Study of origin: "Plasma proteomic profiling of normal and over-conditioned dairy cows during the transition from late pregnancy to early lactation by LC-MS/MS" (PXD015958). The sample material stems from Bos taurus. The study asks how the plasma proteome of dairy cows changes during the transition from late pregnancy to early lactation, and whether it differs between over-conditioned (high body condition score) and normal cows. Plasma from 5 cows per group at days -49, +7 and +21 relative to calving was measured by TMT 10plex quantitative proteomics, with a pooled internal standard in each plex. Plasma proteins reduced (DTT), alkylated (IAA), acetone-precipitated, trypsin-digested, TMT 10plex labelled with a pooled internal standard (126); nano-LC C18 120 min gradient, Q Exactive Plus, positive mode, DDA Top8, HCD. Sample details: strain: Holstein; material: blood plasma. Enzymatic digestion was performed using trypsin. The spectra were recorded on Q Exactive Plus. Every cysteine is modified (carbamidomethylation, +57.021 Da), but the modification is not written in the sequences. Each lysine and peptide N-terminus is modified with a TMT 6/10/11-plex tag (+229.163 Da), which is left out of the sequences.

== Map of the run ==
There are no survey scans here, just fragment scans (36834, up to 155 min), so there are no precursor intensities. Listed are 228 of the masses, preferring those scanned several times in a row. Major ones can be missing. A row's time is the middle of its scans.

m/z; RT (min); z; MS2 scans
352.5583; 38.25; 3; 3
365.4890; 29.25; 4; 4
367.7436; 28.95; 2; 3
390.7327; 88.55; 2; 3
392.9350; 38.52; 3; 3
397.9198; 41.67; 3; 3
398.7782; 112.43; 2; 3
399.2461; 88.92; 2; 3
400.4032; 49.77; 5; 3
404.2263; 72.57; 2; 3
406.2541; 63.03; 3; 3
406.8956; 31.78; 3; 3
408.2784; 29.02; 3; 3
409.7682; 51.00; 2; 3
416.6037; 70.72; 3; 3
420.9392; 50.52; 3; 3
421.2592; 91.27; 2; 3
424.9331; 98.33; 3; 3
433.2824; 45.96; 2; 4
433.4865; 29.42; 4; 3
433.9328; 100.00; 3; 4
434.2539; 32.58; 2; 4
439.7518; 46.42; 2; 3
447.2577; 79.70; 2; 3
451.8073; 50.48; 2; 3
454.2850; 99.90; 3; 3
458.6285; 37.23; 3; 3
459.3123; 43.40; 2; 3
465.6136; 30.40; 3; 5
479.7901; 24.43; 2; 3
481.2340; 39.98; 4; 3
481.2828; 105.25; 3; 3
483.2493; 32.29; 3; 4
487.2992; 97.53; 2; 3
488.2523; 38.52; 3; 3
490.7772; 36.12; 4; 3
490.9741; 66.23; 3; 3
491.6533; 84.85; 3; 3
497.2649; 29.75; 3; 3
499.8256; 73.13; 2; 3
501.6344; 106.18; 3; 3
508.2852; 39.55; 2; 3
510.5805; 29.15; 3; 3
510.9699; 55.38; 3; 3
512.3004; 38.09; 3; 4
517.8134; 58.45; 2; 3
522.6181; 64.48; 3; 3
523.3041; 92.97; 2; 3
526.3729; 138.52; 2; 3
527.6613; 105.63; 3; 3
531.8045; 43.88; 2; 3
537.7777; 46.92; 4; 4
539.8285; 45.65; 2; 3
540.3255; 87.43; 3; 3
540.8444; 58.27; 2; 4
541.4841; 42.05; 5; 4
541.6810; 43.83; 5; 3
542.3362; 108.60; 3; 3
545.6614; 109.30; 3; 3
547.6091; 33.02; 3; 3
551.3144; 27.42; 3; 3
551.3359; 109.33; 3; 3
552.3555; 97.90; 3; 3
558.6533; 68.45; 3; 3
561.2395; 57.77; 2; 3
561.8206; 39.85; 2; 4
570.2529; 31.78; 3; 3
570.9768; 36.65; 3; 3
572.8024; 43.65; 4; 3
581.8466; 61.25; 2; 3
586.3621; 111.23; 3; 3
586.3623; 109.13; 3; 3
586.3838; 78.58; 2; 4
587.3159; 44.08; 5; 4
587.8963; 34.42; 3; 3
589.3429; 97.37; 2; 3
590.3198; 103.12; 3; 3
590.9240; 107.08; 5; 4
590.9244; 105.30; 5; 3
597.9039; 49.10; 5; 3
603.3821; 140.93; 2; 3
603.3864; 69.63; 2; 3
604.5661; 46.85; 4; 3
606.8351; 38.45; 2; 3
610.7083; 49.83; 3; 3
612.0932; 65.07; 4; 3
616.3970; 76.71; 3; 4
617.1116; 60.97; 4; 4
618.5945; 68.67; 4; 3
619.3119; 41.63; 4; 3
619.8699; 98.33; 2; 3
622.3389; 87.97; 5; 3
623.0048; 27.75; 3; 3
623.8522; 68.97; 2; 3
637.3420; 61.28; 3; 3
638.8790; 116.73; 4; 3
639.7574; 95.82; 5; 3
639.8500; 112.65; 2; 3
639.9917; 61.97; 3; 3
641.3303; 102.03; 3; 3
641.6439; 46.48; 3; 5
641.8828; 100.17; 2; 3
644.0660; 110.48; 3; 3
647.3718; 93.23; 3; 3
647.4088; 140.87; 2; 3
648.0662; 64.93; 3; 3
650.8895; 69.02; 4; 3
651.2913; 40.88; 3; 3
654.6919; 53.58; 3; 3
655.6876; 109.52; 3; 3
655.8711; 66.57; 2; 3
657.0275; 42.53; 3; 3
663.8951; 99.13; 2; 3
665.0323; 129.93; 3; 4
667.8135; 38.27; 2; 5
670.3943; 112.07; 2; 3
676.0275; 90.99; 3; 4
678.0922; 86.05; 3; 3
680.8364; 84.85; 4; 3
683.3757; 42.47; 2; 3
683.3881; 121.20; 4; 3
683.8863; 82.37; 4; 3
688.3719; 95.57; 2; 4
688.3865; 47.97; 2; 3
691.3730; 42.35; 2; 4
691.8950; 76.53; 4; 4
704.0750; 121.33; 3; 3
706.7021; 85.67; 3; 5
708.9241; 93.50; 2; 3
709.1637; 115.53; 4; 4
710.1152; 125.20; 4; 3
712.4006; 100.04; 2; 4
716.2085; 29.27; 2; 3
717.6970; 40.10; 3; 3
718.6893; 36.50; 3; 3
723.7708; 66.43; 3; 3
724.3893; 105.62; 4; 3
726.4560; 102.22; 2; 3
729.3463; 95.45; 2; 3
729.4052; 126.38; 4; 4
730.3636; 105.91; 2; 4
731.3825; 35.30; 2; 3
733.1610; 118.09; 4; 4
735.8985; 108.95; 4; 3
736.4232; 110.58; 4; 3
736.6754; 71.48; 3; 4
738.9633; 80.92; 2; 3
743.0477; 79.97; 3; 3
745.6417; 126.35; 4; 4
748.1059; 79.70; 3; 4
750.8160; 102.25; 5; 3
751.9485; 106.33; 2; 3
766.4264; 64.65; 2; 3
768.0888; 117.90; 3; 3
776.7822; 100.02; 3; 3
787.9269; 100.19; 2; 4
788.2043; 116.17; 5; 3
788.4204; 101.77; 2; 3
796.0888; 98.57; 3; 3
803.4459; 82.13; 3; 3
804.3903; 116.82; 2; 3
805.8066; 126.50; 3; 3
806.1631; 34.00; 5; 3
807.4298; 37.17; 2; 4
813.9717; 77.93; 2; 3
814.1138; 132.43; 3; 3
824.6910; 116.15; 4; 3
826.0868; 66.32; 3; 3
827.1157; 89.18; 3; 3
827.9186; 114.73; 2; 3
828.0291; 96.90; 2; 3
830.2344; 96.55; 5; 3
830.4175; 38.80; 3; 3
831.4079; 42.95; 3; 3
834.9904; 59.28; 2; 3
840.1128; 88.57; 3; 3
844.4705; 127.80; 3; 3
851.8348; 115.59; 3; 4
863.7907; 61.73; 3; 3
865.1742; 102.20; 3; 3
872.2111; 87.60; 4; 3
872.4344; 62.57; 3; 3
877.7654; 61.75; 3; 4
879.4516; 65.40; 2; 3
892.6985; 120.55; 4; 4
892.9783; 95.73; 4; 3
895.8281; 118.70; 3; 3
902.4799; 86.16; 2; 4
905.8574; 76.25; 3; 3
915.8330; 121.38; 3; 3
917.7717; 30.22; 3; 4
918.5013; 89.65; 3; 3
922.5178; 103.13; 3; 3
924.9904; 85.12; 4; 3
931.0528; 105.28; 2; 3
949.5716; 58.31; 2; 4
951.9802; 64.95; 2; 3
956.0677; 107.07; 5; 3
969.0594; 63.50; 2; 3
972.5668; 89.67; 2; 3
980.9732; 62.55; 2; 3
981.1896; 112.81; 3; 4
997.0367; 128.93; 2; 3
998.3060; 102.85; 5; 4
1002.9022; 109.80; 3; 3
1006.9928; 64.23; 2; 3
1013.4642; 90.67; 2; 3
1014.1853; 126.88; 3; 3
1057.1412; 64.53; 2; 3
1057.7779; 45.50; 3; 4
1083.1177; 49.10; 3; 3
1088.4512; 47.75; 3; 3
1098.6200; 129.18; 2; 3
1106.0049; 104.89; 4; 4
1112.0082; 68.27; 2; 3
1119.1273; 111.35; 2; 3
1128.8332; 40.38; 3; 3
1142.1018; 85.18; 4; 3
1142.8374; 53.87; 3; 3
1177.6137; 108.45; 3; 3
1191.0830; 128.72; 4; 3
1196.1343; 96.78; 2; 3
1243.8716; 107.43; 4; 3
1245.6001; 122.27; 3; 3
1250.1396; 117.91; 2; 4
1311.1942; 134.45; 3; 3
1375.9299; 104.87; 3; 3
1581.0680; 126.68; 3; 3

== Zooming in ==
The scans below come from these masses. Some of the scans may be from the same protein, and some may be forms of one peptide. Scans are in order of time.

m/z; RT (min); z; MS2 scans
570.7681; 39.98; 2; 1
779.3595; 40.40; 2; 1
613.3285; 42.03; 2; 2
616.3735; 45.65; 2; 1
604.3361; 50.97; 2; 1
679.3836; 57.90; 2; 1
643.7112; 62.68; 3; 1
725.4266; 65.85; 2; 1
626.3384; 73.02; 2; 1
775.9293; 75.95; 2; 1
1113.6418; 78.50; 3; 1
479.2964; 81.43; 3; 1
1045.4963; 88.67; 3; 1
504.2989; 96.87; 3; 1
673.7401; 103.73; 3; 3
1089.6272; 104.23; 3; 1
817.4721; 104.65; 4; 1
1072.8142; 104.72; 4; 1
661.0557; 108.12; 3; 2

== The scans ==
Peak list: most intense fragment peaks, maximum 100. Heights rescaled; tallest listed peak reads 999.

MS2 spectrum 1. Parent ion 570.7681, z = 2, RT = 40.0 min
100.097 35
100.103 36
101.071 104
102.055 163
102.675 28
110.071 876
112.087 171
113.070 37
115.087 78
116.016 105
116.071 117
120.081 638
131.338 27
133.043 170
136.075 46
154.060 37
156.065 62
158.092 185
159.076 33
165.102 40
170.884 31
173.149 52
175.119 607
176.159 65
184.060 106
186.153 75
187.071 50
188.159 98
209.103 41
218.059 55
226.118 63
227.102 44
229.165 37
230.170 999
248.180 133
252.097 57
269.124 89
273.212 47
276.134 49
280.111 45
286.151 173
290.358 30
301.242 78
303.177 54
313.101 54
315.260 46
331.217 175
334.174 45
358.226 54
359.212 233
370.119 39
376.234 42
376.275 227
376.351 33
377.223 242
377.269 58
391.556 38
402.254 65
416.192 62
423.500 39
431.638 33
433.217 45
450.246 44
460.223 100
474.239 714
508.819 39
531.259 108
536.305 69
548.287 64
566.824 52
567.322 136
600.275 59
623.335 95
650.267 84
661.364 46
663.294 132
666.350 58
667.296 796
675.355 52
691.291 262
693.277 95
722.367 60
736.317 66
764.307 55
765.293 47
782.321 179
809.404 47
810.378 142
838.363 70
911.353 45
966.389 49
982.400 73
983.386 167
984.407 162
ID: EN(deam)GCFQR 0.99
Protein: Pregnancy zone protein (LOC506828, F1MJK3)
Ions assigned: imm. Q (101.071) | imm. E (102.055) | imm. R-NH3 (112.087) | imm. F (120.081) | imm. C(cam) (133.043) | y1-NH3 (158.092) | y1 (175.119) | whole tag (230.170) | y2-NH3 (286.151) | y2 (303.177) | a1 (331.217) | b1 (359.212) | y3-NH3 (433.217) | y3 (450.246) | b2 (474.239) | b3 (531.259) | y5-NH3 (650.267) | a4 (663.294) | y5 (667.296) | b4 (691.291) | y6-NH3 (765.293) | y6 (782.321) | b5 (838.363)

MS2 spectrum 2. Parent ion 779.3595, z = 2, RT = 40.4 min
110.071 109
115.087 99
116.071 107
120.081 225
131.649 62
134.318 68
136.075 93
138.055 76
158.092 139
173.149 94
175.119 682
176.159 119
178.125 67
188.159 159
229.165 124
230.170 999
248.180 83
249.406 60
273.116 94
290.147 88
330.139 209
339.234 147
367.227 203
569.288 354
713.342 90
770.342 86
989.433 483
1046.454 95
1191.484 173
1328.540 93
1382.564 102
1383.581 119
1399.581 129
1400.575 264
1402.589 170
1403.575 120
ID: HSDGSYSTFGDR 0.90
Protein: Pregnancy zone protein (LOC506828, F1MJK3)
Ions assigned: imm. H (110.071) | imm. F (120.081) | imm. Y (136.075) | y1-NH3 (158.092) | y1 (175.119) | whole tag (230.170) | y2-NH3 (273.116) | y2 (290.147) | y3-NH3 (330.139) | a1 (339.234) | b1 (367.227) | b3 (569.288) | b5 (713.342) | precursor-H2O(2+) (770.342) | y9 (989.433) | b8-H2O (1046.454) | y11 (1191.484) | b11 (1383.581)

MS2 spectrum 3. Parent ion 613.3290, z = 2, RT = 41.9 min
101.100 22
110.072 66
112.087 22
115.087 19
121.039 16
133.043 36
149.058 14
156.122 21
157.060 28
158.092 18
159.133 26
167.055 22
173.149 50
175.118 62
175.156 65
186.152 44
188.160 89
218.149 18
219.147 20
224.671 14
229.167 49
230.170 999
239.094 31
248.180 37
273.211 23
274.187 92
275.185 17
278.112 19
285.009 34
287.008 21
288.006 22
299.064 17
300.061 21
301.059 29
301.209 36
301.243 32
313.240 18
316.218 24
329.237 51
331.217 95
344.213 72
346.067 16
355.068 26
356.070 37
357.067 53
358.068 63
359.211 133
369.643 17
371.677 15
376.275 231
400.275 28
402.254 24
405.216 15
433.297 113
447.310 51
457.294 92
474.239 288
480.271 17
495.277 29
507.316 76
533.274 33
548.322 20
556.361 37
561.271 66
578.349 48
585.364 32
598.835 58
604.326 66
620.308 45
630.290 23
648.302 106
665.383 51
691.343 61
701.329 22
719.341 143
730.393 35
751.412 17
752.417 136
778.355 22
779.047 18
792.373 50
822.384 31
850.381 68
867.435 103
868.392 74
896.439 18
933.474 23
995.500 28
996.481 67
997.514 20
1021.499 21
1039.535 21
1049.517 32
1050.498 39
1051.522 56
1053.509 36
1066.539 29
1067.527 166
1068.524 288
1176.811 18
ID: EDSSAMK 0.99
Protein: Pregnancy zone protein (LOC506828, F1MJK3)
Ions assigned: whole tag (230.170) | a1 (331.217) | b1 (359.211) | y1 (376.275) | b2 (474.239) | y2 (507.316) | a3 (533.274) | b3 (561.271) | y3 (578.349) | precursor-H2O(2+) (604.326) | a4 (620.308) | b4-H2O (630.290) | b4 (648.302) | y4 (665.383) | a5 (691.343) | b5-H2O (701.329) | b5 (719.341) | y5 (752.417) | a6 (822.384) | b6 (850.381) | y6 (867.435)

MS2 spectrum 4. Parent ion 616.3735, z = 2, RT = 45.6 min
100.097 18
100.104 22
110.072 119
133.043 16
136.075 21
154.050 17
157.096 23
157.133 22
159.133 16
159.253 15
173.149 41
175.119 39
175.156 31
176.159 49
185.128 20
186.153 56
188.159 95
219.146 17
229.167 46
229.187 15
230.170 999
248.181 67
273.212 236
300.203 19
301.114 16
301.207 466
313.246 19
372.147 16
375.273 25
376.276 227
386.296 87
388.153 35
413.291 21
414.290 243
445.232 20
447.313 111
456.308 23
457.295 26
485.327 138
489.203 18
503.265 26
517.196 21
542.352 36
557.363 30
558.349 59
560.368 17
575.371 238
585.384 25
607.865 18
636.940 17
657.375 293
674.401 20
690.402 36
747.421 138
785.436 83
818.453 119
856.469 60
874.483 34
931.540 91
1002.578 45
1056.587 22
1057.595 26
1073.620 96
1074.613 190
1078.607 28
ID: ALAGDQAK 0.99
Protein: Pregnancy zone protein (LOC506828, F1MJK3)
Ions assigned: int. LA-CO (157.133) | int. LA (185.128) | whole tag (230.170) | a1 (273.212) | int. GDQ (301.114) | b1 (301.207) | y1 (376.276) | a2 (386.296) | b2 (414.290) | y2 (447.313) | b3 (485.327) | b4 (542.352) | y3-H2O (557.363) | y3-NH3 (558.349) | y3 (575.371) | precursor-NH3(2+) (607.865) | b5 (657.375) | y4 (690.402) | y5 (747.421) | b6 (785.436) | y6 (818.453) | b7 (856.469) | y7 (931.540)

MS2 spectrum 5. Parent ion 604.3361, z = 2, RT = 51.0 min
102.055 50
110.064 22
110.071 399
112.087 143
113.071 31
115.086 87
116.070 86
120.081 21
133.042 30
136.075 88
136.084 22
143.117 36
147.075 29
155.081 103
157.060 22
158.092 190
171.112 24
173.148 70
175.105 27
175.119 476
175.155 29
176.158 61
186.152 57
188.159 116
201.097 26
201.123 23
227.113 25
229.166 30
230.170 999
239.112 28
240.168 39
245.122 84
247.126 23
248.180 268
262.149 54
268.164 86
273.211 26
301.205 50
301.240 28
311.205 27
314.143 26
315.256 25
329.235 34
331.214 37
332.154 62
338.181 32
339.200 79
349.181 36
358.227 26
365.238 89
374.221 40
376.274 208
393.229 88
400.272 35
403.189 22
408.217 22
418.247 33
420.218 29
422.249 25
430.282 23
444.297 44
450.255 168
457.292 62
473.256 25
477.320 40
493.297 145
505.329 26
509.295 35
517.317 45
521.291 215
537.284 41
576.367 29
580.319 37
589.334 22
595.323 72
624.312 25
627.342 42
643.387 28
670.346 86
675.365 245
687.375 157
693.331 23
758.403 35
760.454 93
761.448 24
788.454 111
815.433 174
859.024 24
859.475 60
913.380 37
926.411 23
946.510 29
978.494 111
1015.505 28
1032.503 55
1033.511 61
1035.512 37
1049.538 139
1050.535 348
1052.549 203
ID: YGAPGLASSR 0.99
Protein: Pregnancy zone protein (LOC506828, F1MJK3)
Ions assigned: imm. R-NH3 (112.087) | imm. Y (136.075) | y1-NH3 (158.092) | y1 (175.119) | whole tag (230.170) | y2-NH3 (245.122) | y2 (262.149) | int. PGL (268.164) | y3-NH3 (332.154) | int. APGL (339.200) | y3 (349.181) | a1 (365.238) | b1 (393.229) | y4-NH3 (403.189) | y9(2+) (408.217) | y4 (420.218) | b2 (450.255) | a3 (493.297) | b3 (521.291) | precursor-H2O(2+) (595.323) | y7-NH3 (670.346) | b5 (675.365) | y7 (687.375) | y8 (758.403) | a6 (760.454) | b6 (788.454) | y9 (815.433) | b7 (859.475) | b8 (946.510)

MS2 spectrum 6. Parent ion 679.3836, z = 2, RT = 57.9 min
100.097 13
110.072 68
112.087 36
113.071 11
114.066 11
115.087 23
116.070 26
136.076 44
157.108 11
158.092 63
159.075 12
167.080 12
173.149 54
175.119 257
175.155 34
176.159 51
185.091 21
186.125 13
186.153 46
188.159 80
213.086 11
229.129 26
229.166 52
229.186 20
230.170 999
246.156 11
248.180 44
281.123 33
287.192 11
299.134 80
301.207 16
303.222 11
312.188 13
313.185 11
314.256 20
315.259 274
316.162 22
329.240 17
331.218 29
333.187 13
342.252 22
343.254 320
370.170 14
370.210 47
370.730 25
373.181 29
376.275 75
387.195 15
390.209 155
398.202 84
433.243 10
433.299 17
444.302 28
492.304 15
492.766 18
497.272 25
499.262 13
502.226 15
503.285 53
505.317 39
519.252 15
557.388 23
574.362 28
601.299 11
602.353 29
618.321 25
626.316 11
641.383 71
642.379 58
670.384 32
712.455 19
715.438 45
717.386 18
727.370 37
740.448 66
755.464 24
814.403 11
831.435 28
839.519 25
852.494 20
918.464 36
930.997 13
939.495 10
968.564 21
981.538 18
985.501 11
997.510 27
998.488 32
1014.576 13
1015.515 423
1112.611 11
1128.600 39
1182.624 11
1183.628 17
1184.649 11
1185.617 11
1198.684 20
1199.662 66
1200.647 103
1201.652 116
ID: LPSNVVEGSAR 0.99
Protein: Pregnancy zone protein (LOC506828, F1MJK3)
Ions assigned: imm. R-NH3 (112.087) | y1-H2O (157.108) | y1-NH3 (158.092) | y1 (175.119) | y2-NH3 (229.129) | whole tag (230.170) | y2 (246.156) | int. PSN-H2O (281.123) | int. PSN (299.134) | int. NVV (313.185) | a1 (315.259) | y3-NH3 (316.162) | y3 (333.187) | b1 (343.254) | y4-NH3 (373.181) | y4 (390.209) | int. PSNV (398.202) | int. PSNVV (497.272) | y10-H2O(2+) (499.262) | y5-NH3 (502.226) | y5 (519.252) | y6-NH3 (601.299) | y6 (618.321) | int. PSNVVE (626.316) | b4 (641.383) | precursor-H2O(2+) (670.384) | a5 (712.455) | y7 (717.386) | b5 (740.448) | y8-NH3 (814.403) | y8 (831.435) | b6 (839.519) | y9 (918.464) | b7 (968.564) | y10-H2O (997.510) | y10-NH3 (998.488) | y10 (1015.515) | b9 (1112.611)
Probably mixed in: LCVLHEK, 2+, precursor 678.91. Ions: y1 (376.275) | b2 (503.285) | y2 (505.317) | b3 (602.353) | y3 (642.379) | b4 (715.438) | y4 (755.464) | b5 (852.494) | b6 (981.538)

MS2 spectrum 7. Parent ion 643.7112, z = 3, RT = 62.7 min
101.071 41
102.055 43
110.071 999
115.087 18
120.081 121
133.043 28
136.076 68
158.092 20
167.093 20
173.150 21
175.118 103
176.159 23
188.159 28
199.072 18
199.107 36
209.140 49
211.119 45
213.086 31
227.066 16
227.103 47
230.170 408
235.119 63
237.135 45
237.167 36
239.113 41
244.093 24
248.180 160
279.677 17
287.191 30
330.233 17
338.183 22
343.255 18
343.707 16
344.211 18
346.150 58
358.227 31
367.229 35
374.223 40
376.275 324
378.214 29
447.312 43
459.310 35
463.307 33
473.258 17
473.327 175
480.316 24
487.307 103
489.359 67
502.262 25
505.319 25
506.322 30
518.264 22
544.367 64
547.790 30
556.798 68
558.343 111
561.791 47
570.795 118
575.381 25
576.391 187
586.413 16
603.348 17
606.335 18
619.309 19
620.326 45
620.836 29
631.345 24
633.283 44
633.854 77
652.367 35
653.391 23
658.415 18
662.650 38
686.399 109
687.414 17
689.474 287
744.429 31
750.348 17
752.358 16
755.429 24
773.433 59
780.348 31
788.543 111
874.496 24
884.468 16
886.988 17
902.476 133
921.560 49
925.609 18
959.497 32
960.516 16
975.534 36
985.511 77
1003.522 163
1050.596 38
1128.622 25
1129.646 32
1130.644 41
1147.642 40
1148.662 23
ID: GSIAQSETHVLSIK as its M+1 isotope 0.99
Protein: Pregnancy zone protein (LOC506828, F1MJK3)
Ions assigned: imm. Q (101.071) | imm. E (102.055) | imm. H (110.071) | int. HV-CO (209.140) | int. TH-CO (211.119) | whole tag (230.170) | int. HV (237.135) | int. TH (239.113) | b1 (287.191) | int. THV (338.183) | b2 (374.223) | y1 (376.275) | a3 (459.310) | y6(2+) (463.307) | b3 (487.307) | y2 (489.359) | y7-NH3(2+) (505.319) | b4 (558.343) | b9-H2O(2+) (561.791) | b9(2+) (570.795) | y3 (576.391) | b10(2+) (620.326) | b5 (686.399) | y4 (689.474) | b6-H2O (755.429) | b6 (773.433) | y5 (788.543) | b7-H2O (884.468) | b7 (902.476) | y6 (925.609) | a8 (975.534) | b8-H2O (985.511) | b8 (1003.522)

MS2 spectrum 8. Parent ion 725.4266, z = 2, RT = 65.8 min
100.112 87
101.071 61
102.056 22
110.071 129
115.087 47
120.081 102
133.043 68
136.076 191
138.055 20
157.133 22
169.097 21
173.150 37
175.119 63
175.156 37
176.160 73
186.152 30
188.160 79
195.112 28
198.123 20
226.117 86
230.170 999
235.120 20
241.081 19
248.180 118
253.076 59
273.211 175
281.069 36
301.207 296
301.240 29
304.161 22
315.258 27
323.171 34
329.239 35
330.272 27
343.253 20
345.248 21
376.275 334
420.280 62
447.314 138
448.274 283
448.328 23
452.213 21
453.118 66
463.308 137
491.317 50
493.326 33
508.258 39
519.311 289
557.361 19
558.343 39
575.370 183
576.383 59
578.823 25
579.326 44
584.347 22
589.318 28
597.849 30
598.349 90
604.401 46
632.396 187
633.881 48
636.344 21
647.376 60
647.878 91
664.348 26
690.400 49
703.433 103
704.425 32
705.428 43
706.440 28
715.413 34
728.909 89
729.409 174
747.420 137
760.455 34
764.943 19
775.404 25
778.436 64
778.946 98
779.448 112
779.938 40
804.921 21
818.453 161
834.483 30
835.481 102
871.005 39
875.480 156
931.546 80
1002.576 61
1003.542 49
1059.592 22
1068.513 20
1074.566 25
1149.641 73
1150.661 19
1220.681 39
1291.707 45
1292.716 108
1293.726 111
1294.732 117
Against scan 4, this peptide measures about 218.11 Da heavier. Recurring here: that scan's b1, y1, y2, y3, y4, y5, y6 and y7. Moved by the same mass: that scan's b2 to 632.396 (b4 here), b3 to 703.433 (b5 here), b4 to 760.455 (b6 here), b5 to 875.480 (b7 here), b6 to 1003.542 (b8 here).
ID: AFALAGDQAK 0.99
Protein: Pregnancy zone protein (LOC506828, F1MJK3)
Ions assigned: imm. Q (101.071) | imm. F (120.081) | whole tag (230.170) | a1 (273.211) | b1 (301.207) | y1 (376.275) | a2 (420.280) | y2 (447.314) | b2 (448.274) | a3 (491.317) | b3 (519.311) | y3-H2O (557.361) | y3-NH3 (558.343) | y3 (575.370) | a4 (604.401) | b4 (632.396) | y4 (690.400) | b5 (703.433) | y5-H2O (729.409) | y5 (747.420) | b6 (760.455) | y6 (818.453) | b7 (875.480) | y7 (931.546) | y8 (1002.576) | b8 (1003.542) | b9 (1074.566) | y9 (1149.641)

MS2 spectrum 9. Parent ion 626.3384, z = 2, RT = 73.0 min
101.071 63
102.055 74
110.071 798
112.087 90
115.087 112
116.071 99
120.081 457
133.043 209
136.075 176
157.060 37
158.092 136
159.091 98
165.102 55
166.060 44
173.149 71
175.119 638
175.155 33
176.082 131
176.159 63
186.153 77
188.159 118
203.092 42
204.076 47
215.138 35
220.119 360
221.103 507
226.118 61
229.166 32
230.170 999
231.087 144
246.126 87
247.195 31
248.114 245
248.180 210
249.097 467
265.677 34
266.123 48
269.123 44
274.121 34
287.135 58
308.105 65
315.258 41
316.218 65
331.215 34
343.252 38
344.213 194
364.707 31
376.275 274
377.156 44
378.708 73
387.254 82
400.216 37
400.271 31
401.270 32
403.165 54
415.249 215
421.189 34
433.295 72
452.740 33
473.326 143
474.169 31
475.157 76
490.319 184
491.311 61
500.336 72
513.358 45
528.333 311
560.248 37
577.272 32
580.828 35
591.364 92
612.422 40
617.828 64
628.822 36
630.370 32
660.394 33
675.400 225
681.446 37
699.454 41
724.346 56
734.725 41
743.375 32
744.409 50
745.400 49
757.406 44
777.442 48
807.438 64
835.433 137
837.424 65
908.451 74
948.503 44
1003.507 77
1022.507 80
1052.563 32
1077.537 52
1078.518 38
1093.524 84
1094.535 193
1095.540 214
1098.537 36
ID: NALFCLER 0.99
Protein: Pregnancy zone protein (LOC506828, F1MJK3)
Ions assigned: imm. E (102.055) | imm. R-NH3 (112.087) | imm. F (120.081) | imm. C(cam) (133.043) | y1-NH3 (158.092) | y1 (175.119) | whole tag (230.170) | y2-NH3 (287.135) | a1 (316.218) | b1 (344.213) | a2 (387.254) | y3-NH3 (400.216) | int. CLE (403.165) | b2 (415.249) | int. LFC (421.189) | a3 (500.336) | b3 (528.333) | y4-NH3 (560.248) | y4 (577.272) | precursor-NH3(2+) (617.828) | b4 (675.400) | y5 (724.346) | a5 (807.438) | b5 (835.433) | y6 (837.424) | y7 (908.451) | b6 (948.503)

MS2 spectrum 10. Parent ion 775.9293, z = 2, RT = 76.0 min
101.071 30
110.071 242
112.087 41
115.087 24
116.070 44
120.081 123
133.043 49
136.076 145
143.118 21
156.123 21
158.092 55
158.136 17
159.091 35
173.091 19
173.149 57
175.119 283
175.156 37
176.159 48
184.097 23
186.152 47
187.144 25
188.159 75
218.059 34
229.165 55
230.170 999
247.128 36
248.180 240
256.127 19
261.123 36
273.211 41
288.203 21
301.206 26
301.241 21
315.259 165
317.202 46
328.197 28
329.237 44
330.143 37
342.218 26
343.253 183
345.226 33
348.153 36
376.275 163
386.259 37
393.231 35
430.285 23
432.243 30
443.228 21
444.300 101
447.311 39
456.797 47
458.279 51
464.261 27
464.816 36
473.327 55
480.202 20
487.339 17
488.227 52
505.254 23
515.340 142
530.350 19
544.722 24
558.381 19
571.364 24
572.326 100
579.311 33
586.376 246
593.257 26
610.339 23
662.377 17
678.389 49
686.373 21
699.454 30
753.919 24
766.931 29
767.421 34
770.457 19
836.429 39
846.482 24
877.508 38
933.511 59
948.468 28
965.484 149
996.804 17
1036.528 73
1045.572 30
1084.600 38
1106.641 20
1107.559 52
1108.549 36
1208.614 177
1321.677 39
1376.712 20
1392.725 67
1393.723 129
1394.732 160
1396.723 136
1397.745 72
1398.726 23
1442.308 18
ID: ITAAPYSLCGLR 0.99
Protein: Pregnancy zone protein (LOC506828, F1MJK3)
Ions assigned: imm. R-NH3 (112.087) | imm. C(cam) (133.043) | imm. Y (136.076) | y1-NH3 (158.092) | y1 (175.119) | whole tag (230.170) | y2 (288.203) | a1 (315.259) | y3-NH3 (328.197) | int. PYS-H2O (330.143) | b1 (343.253) | y3 (345.226) | int. PYS (348.153) | b2 (444.300) | a3 (487.339) | y4-NH3 (488.227) | y4 (505.254) | b3 (515.340) | a4 (558.381) | b4 (586.376) | precursor-H2O(2+) (766.931) | precursor-NH3(2+) (767.421) | y8-NH3 (948.468) | y8 (965.484) | y9 (1036.528) | y10 (1107.559) | y11 (1208.614)

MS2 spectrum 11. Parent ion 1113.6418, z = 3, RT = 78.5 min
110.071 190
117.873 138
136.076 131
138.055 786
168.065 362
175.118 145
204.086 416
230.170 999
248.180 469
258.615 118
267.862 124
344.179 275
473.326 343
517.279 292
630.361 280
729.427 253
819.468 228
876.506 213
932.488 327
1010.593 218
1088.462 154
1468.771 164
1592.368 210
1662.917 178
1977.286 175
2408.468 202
ID: AESLVFVQTDKPIYKPGQTVQFR 0.90
Protein: Pregnancy zone protein (LOC506828, F1MJK3)
Ions assigned: imm. Y (136.076) | y1 (175.118) | whole tag (230.170) | b3 (517.279) | b4 (630.361) | b5 (729.427) | b6 (876.506) | y8 (932.488) | y13(2+) (1010.593) | y12 (1662.917)

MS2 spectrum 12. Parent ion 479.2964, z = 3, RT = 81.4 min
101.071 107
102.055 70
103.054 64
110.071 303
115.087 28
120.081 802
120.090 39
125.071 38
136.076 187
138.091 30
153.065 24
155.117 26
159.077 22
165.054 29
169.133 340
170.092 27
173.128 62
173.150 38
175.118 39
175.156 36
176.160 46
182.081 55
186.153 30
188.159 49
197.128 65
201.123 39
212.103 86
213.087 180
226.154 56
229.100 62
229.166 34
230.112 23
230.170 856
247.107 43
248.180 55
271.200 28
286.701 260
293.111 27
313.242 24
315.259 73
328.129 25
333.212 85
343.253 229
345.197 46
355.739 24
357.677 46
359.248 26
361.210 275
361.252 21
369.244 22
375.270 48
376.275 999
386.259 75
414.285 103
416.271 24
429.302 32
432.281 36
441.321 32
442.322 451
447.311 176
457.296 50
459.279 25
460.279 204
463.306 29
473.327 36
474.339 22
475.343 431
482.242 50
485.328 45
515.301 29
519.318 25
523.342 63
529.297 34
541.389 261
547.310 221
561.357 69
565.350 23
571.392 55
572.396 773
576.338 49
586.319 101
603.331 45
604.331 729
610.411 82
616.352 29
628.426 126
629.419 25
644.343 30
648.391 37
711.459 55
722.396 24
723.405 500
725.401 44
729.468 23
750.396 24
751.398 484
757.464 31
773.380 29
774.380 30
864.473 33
ID: MVSGFIPVK 0.99
Protein: Pregnancy zone protein (LOC506828, F1MJK3)
Ions assigned: imm. F (120.081) | int. PV-CO (169.133) | int. PV (197.128) | whole tag (230.170) | y3(2+) (286.701) | a1 (333.212) | y1-NH3 (359.248) | b1 (361.210) | y1 (376.275) | a2 (432.281) | b2 (460.279) | y2 (475.343) | a3 (519.318) | b3-H2O (529.297) | b3 (547.310) | y3 (572.396) | a4 (576.338) | b4-H2O (586.319) | b4 (604.331) | a5 (723.405) | b5 (751.398)

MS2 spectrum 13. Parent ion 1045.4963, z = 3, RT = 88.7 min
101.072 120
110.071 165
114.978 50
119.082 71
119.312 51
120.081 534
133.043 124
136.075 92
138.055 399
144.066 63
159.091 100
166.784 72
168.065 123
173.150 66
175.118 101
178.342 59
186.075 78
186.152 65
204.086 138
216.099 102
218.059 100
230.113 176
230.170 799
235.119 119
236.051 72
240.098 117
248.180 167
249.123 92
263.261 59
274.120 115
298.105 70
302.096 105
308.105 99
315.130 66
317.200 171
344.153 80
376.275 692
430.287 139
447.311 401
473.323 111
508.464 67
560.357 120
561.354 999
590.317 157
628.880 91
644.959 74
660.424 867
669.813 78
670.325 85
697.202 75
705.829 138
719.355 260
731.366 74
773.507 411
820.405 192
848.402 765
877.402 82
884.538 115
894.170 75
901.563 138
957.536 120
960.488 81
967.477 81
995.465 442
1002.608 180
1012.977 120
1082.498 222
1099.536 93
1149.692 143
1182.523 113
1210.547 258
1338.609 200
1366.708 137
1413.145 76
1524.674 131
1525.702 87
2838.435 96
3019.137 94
ID: SICEEFSQQADDEGCFTQLVNAK 0.99
Protein: Pregnancy zone protein (LOC506828, F1MJK3)
Ions assigned: imm. Q (101.072) | imm. F (120.081) | imm. C(cam) (133.043) | int. SQ (216.099) | int. GC (218.059) | int. TQ (230.113) | whole tag (230.170) | int. FT (249.123) | int. IC (274.120) | int. ADD (302.096) | int. CF (308.105) | int. QAD (315.130) | b1 (317.200) | int. SQQ (344.153) | y1 (376.275) | b2 (430.287) | y2 (447.311) | y3 (561.354) | b3 (590.317) | y4 (660.424) | b4 (719.355) | y5 (773.507) | a5 (820.405) | b5 (848.402) | y6-NH3 (884.538) | y6 (901.563) | a6 (967.477) | b6 (995.465) | y7 (1002.608) | b7 (1082.498) | y8 (1149.692) | b8 (1210.547) | b9 (1338.609) | y10 (1366.708) | b11 (1524.674)

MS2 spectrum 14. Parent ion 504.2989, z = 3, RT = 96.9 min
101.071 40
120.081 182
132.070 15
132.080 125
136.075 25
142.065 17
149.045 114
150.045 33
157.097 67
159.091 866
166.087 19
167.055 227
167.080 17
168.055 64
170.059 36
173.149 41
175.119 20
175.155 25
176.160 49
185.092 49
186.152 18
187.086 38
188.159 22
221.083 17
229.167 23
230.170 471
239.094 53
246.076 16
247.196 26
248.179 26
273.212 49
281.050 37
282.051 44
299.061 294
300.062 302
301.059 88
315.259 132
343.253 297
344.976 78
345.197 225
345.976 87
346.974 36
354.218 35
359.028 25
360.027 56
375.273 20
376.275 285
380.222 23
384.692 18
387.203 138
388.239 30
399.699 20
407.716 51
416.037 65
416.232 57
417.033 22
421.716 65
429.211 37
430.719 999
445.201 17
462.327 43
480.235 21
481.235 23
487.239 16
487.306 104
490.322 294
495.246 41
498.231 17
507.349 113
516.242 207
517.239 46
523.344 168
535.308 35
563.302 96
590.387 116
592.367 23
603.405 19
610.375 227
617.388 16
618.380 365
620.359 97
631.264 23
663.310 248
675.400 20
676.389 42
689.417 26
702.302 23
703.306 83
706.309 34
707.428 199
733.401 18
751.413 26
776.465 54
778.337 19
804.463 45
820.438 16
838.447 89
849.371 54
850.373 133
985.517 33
ID: IFQWPSFK 0.99
Protein: Pregnancy zone protein (LOC506828, F1MJK3)
Ions assigned: imm. Q (101.071) | imm. F (120.081) | imm. W (159.091) | whole tag (230.170) | a1 (315.259) | b1 (343.253) | y4(2+) (354.218) | y1 (376.275) | a2 (462.327) | b2 (490.322) | y2 (523.344) | a3 (590.387) | y3-H2O (592.367) | y3 (610.375) | b3 (618.380) | y4-H2O (689.417) | y4 (707.428) | a4 (776.465) | b4 (804.463)

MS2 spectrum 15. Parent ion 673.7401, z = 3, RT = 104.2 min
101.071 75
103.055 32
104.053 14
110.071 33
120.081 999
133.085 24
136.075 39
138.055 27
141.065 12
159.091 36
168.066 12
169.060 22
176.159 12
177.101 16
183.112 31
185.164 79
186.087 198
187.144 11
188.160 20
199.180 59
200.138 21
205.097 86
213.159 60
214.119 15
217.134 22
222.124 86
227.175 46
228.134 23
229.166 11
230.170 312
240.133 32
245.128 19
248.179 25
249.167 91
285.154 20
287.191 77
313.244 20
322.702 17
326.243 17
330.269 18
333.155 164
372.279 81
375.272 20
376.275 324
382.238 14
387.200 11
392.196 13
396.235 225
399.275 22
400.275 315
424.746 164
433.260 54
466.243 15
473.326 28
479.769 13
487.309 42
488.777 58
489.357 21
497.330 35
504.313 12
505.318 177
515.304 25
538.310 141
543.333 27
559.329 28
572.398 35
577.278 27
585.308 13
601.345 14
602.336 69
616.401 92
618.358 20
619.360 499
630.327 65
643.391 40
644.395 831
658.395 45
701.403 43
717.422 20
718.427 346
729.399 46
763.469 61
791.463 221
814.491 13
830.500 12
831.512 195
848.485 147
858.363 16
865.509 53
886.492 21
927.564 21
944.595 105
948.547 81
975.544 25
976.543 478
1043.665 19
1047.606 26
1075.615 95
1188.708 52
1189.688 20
ID: GLPFFGQVLLVNEK 0.99
Protein: Pregnancy zone protein (LOC506828, F1MJK3)
Ions assigned: imm. Q (101.071) | imm. F (120.081) | int. FG-CO (177.101) | int. VL-CO (185.164) | int. GQ (186.087) | int. LL-CO (199.180) | int. QV-CO (200.138) | int. FG (205.097) | int. VL (213.159) | int. VN (214.119) | int. PF-CO (217.134) | int. LL (227.175) | int. QV (228.134) | whole tag (230.170) | int. PF (245.128) | int. GQV (285.154) | b1 (287.191) | int. VLL (326.243) | int. FGQ (333.155) | a2 (372.279) | y1 (376.275) | int. PFF (392.196) | b2 (400.275) | y2-H2O (487.309) | b3 (497.330) | y2 (505.318) | int. PFFGQ (577.278) | y3-H2O (601.345) | y3-NH3 (602.336) | a4 (616.401) | y3 (619.360) | b4 (644.395) | y4-NH3 (701.403) | y4 (718.427) | a5 (763.469) | b5 (791.463) | y5-NH3 (814.491) | y5 (831.512) | b6 (848.485) | y6-NH3 (927.564) | y6 (944.595) | a7 (948.547) | b7 (976.543) | y7 (1043.665) | b8 (1075.615)

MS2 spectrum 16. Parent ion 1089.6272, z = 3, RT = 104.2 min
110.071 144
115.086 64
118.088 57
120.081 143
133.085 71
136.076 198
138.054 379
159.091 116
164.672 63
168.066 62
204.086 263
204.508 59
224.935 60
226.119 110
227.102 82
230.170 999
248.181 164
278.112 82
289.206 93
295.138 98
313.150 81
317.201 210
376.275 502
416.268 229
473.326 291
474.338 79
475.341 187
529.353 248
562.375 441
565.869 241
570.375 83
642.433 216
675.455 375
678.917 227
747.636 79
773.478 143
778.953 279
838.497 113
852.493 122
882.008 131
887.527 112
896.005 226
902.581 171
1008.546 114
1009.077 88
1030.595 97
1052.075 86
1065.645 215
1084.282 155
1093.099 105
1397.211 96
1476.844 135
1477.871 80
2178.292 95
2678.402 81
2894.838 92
ID: SVLLMKPEAEFSPQSVYNLLSVK 0.99
Protein: Pregnancy zone protein (LOC506828, F1MJK3)
Ions assigned: imm. F (120.081) | imm. Y (136.076) | int. PQ (226.119) | int. PE (227.102) | whole tag (230.170) | int. YN (278.112) | a1 (289.206) | int. SPQ-H2O (295.138) | int. SPQ (313.150) | b1 (317.201) | y1 (376.275) | b2 (416.268) | y2 (475.341) | b3 (529.353) | y3 (562.375) | b6(2+) (565.869) | b4 (642.433) | y4 (675.455) | b8(2+) (678.917) | b5 (773.478) | b10(2+) (778.953) | b11(2+) (852.493) | b12(2+) (896.005) | y6 (902.581) | b15(2+) (1052.075) | y7 (1065.645) | b16-NH3(2+) (1093.099) | y11 (1476.844)

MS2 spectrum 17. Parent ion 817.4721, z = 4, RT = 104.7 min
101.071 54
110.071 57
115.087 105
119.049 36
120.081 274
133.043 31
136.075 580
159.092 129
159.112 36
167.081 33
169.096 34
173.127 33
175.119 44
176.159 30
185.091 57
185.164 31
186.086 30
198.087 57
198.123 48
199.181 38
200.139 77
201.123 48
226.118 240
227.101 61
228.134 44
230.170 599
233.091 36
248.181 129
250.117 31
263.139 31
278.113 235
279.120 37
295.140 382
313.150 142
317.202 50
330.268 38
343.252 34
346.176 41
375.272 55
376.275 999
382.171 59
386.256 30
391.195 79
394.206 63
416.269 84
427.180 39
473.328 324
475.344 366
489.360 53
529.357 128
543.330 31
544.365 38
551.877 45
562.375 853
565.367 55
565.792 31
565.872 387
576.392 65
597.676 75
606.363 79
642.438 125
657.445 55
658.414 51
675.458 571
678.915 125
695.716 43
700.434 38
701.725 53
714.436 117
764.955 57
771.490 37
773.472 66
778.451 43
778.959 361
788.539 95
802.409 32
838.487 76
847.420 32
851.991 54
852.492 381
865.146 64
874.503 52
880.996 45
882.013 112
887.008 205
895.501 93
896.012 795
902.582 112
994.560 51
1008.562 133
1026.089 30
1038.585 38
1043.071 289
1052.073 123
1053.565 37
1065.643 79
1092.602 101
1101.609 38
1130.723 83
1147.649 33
Same neutral mass as scan 16, in a different charge state and at about the same time. Shared peaks include scan 16's b12(2+), b15(2+), y1, y2, y3, y4, y6 and y7.
ID: SVLLMKPEAEFSPQSVYNLLSVK 0.99
Protein: Pregnancy zone protein (LOC506828, F1MJK3)
Ions assigned: imm. Q (101.071) | imm. F (120.081) | imm. Y (136.075) | int. SP-H2O (167.081) | int. LS-CO (173.127) | int. SP (185.091) | int. PQ-CO (198.123) | int. NL-CO (200.139) | int. LS (201.123) | int. PQ (226.118) | int. PE (227.101) | int. NL (228.134) | whole tag (230.170) | int. YN-CO (250.117) | int. VY (263.139) | int. YN (278.113) | int. SPQ-H2O (295.140) | int. SPQ (313.150) | b1 (317.202) | y1 (376.275) | y5-NH3(2+) (386.256) | int. YNL (391.195) | b2 (416.269) | int. PEAE (427.180) | y2 (475.344) | b3 (529.357) | y3-H2O (544.365) | y3 (562.375) | b6(2+) (565.872) | b4 (642.438) | y4-H2O (657.445) | y4 (675.458) | b8(2+) (678.915) | b9(2+) (714.436) | b5 (773.472) | b10(2+) (778.959) | y5 (788.539) | b11(2+) (852.492) | b12-H2O(2+) (887.008) | b12(2+) (896.012) | y6 (902.582) | b14(2+) (1008.562) | b15-H2O(2+) (1043.071) | b15(2+) (1052.073) | y7 (1065.643) | b16-H2O(2+) (1092.602) | b16(2+) (1101.609) | b6 (1130.723)

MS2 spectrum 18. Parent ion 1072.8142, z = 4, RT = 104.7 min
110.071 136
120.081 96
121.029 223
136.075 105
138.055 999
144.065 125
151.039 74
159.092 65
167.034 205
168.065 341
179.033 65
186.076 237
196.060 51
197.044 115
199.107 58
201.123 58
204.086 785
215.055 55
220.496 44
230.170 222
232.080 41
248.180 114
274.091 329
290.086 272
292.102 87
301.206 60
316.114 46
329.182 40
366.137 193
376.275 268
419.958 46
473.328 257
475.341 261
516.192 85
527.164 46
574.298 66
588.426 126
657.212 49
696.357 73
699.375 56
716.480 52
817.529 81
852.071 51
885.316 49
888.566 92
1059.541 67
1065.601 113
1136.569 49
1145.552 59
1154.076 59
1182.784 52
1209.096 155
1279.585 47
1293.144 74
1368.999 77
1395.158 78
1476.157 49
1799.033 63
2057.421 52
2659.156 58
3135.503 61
ID: APSVDVEMTSYCLLAHLTAQPAPSSEDLSVATQIVK as its M+1 isotope 0.90
Protein: Pregnancy zone protein (LOC506828, F1MJK3)
Ions assigned: imm. H (110.071) | imm. Y (136.075) | whole tag (230.170) | b1 (301.206) | y1 (376.275) | y2 (475.341) | y3 (588.426) | y4 (716.480) | y5 (817.529) | y6 (888.566) | b20(2+) (1209.096) | b22(2+) (1293.144)

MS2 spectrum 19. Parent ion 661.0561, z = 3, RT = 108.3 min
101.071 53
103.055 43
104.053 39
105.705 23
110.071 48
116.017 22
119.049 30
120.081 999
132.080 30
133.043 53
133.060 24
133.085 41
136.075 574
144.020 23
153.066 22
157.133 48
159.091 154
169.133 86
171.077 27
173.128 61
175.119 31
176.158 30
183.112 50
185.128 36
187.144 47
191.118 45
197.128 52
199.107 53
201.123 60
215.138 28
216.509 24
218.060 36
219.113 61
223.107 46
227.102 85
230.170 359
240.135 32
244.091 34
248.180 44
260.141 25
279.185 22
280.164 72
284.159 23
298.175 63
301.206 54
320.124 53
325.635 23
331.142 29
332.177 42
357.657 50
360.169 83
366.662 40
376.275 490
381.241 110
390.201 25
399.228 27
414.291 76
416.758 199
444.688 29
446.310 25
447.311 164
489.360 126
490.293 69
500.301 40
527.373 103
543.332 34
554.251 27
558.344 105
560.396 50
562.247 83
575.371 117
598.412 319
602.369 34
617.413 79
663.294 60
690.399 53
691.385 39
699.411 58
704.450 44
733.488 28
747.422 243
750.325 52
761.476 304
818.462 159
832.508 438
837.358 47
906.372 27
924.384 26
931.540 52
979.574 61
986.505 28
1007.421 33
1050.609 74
Relative to scan 8, the neutral mass is about 531.31 Da heavier. The peaks in common include that scan's b1, y1, y2, y3, y4, y5, y6 and y7. Shifted by that mass: scan 8's b2 to 979.574 (b7 here), b3 to 1050.609 (b8 here).
ID: ALLAYAFALAGDQAK 0.99
Protein: Pregnancy zone protein (LOC506828, F1MJK3)
Ions assigned: imm. Q (101.071) | imm. F (120.081) | imm. Y (136.075) | int. LA-CO (157.133) | int. LA (185.128) | int. AF-CO (191.118) | int. AF (219.113) | whole tag (230.170) | int. DQ (244.091) | b1 (301.206) | y1 (376.275) | b2 (414.291) | y2 (447.311) | b3 (527.373) | y3-NH3 (558.344) | y3 (575.371) | b4 (598.412) | y4 (690.399) | y5 (747.422) | b5 (761.476) | y6 (818.462) | b6 (832.508) | y7 (931.540) | b7 (979.574) | b8 (1050.609)

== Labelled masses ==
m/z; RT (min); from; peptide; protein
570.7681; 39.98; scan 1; EN(deam)GCFQR; Pregnancy zone protein (F1MJK3)
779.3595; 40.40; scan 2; HSDGSYSTFGDR; Pregnancy zone protein (F1MJK3)
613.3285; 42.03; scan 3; EDSSAMK; Pregnancy zone protein (F1MJK3)
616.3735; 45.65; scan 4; ALAGDQAK; Pregnancy zone protein (F1MJK3)
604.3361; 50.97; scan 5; YGAPGLASSR; Pregnancy zone protein (F1MJK3)
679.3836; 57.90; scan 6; LPSNVVEGSAR; Pregnancy zone protein (F1MJK3)
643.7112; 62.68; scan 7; GSIAQSETHVLSIK as its M+1 isotope; Pregnancy zone protein (F1MJK3)
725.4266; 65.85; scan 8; AFALAGDQAK; Pregnancy zone protein (F1MJK3)
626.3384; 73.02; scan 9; NALFCLER; Pregnancy zone protein (F1MJK3)
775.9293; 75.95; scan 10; ITAAPYSLCGLR; Pregnancy zone protein (F1MJK3)
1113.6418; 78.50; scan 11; AESLVFVQTDKPIYKPGQTVQFR; Pregnancy zone protein (F1MJK3)
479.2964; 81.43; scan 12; MVSGFIPVK; Pregnancy zone protein (F1MJK3)
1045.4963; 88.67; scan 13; SICEEFSQQADDEGCFTQLVNAK; Pregnancy zone protein (F1MJK3)
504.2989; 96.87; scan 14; IFQWPSFK; Pregnancy zone protein (F1MJK3)
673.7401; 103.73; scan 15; GLPFFGQVLLVNEK; Pregnancy zone protein (F1MJK3)
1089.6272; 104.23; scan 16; SVLLMKPEAEFSPQSVYNLLSVK; Pregnancy zone protein (F1MJK3)
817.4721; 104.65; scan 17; SVLLMKPEAEFSPQSVYNLLSVK; Pregnancy zone protein (F1MJK3)
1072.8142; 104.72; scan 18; APSVDVEMTSYCLLAHLTAQPAPSSEDLSVATQIVK as its M+1 isotope; Pregnancy zone protein (F1MJK3)
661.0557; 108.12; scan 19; ALLAYAFALAGDQAK; Pregnancy zone protein (F1MJK3)

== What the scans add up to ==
- Scans 1, 2, 3, 4, 5, 6, 7, 8, 9, 10, 11, 12, 13, 14, 15, 16, 17, 18 and 19: 18 peptides of Pregnancy zone protein (LOC506828, F1MJK3). These scans cover residues 120-142, 170-177, 281-303, 358-371, 499-512, 583-594, 599-621, 698-707, 735-741, 950-960, 1035-1046, 1091-1097, 1138-1145, 1162-1176, 1215-1250 and 1400-1408 of its 1491 residues.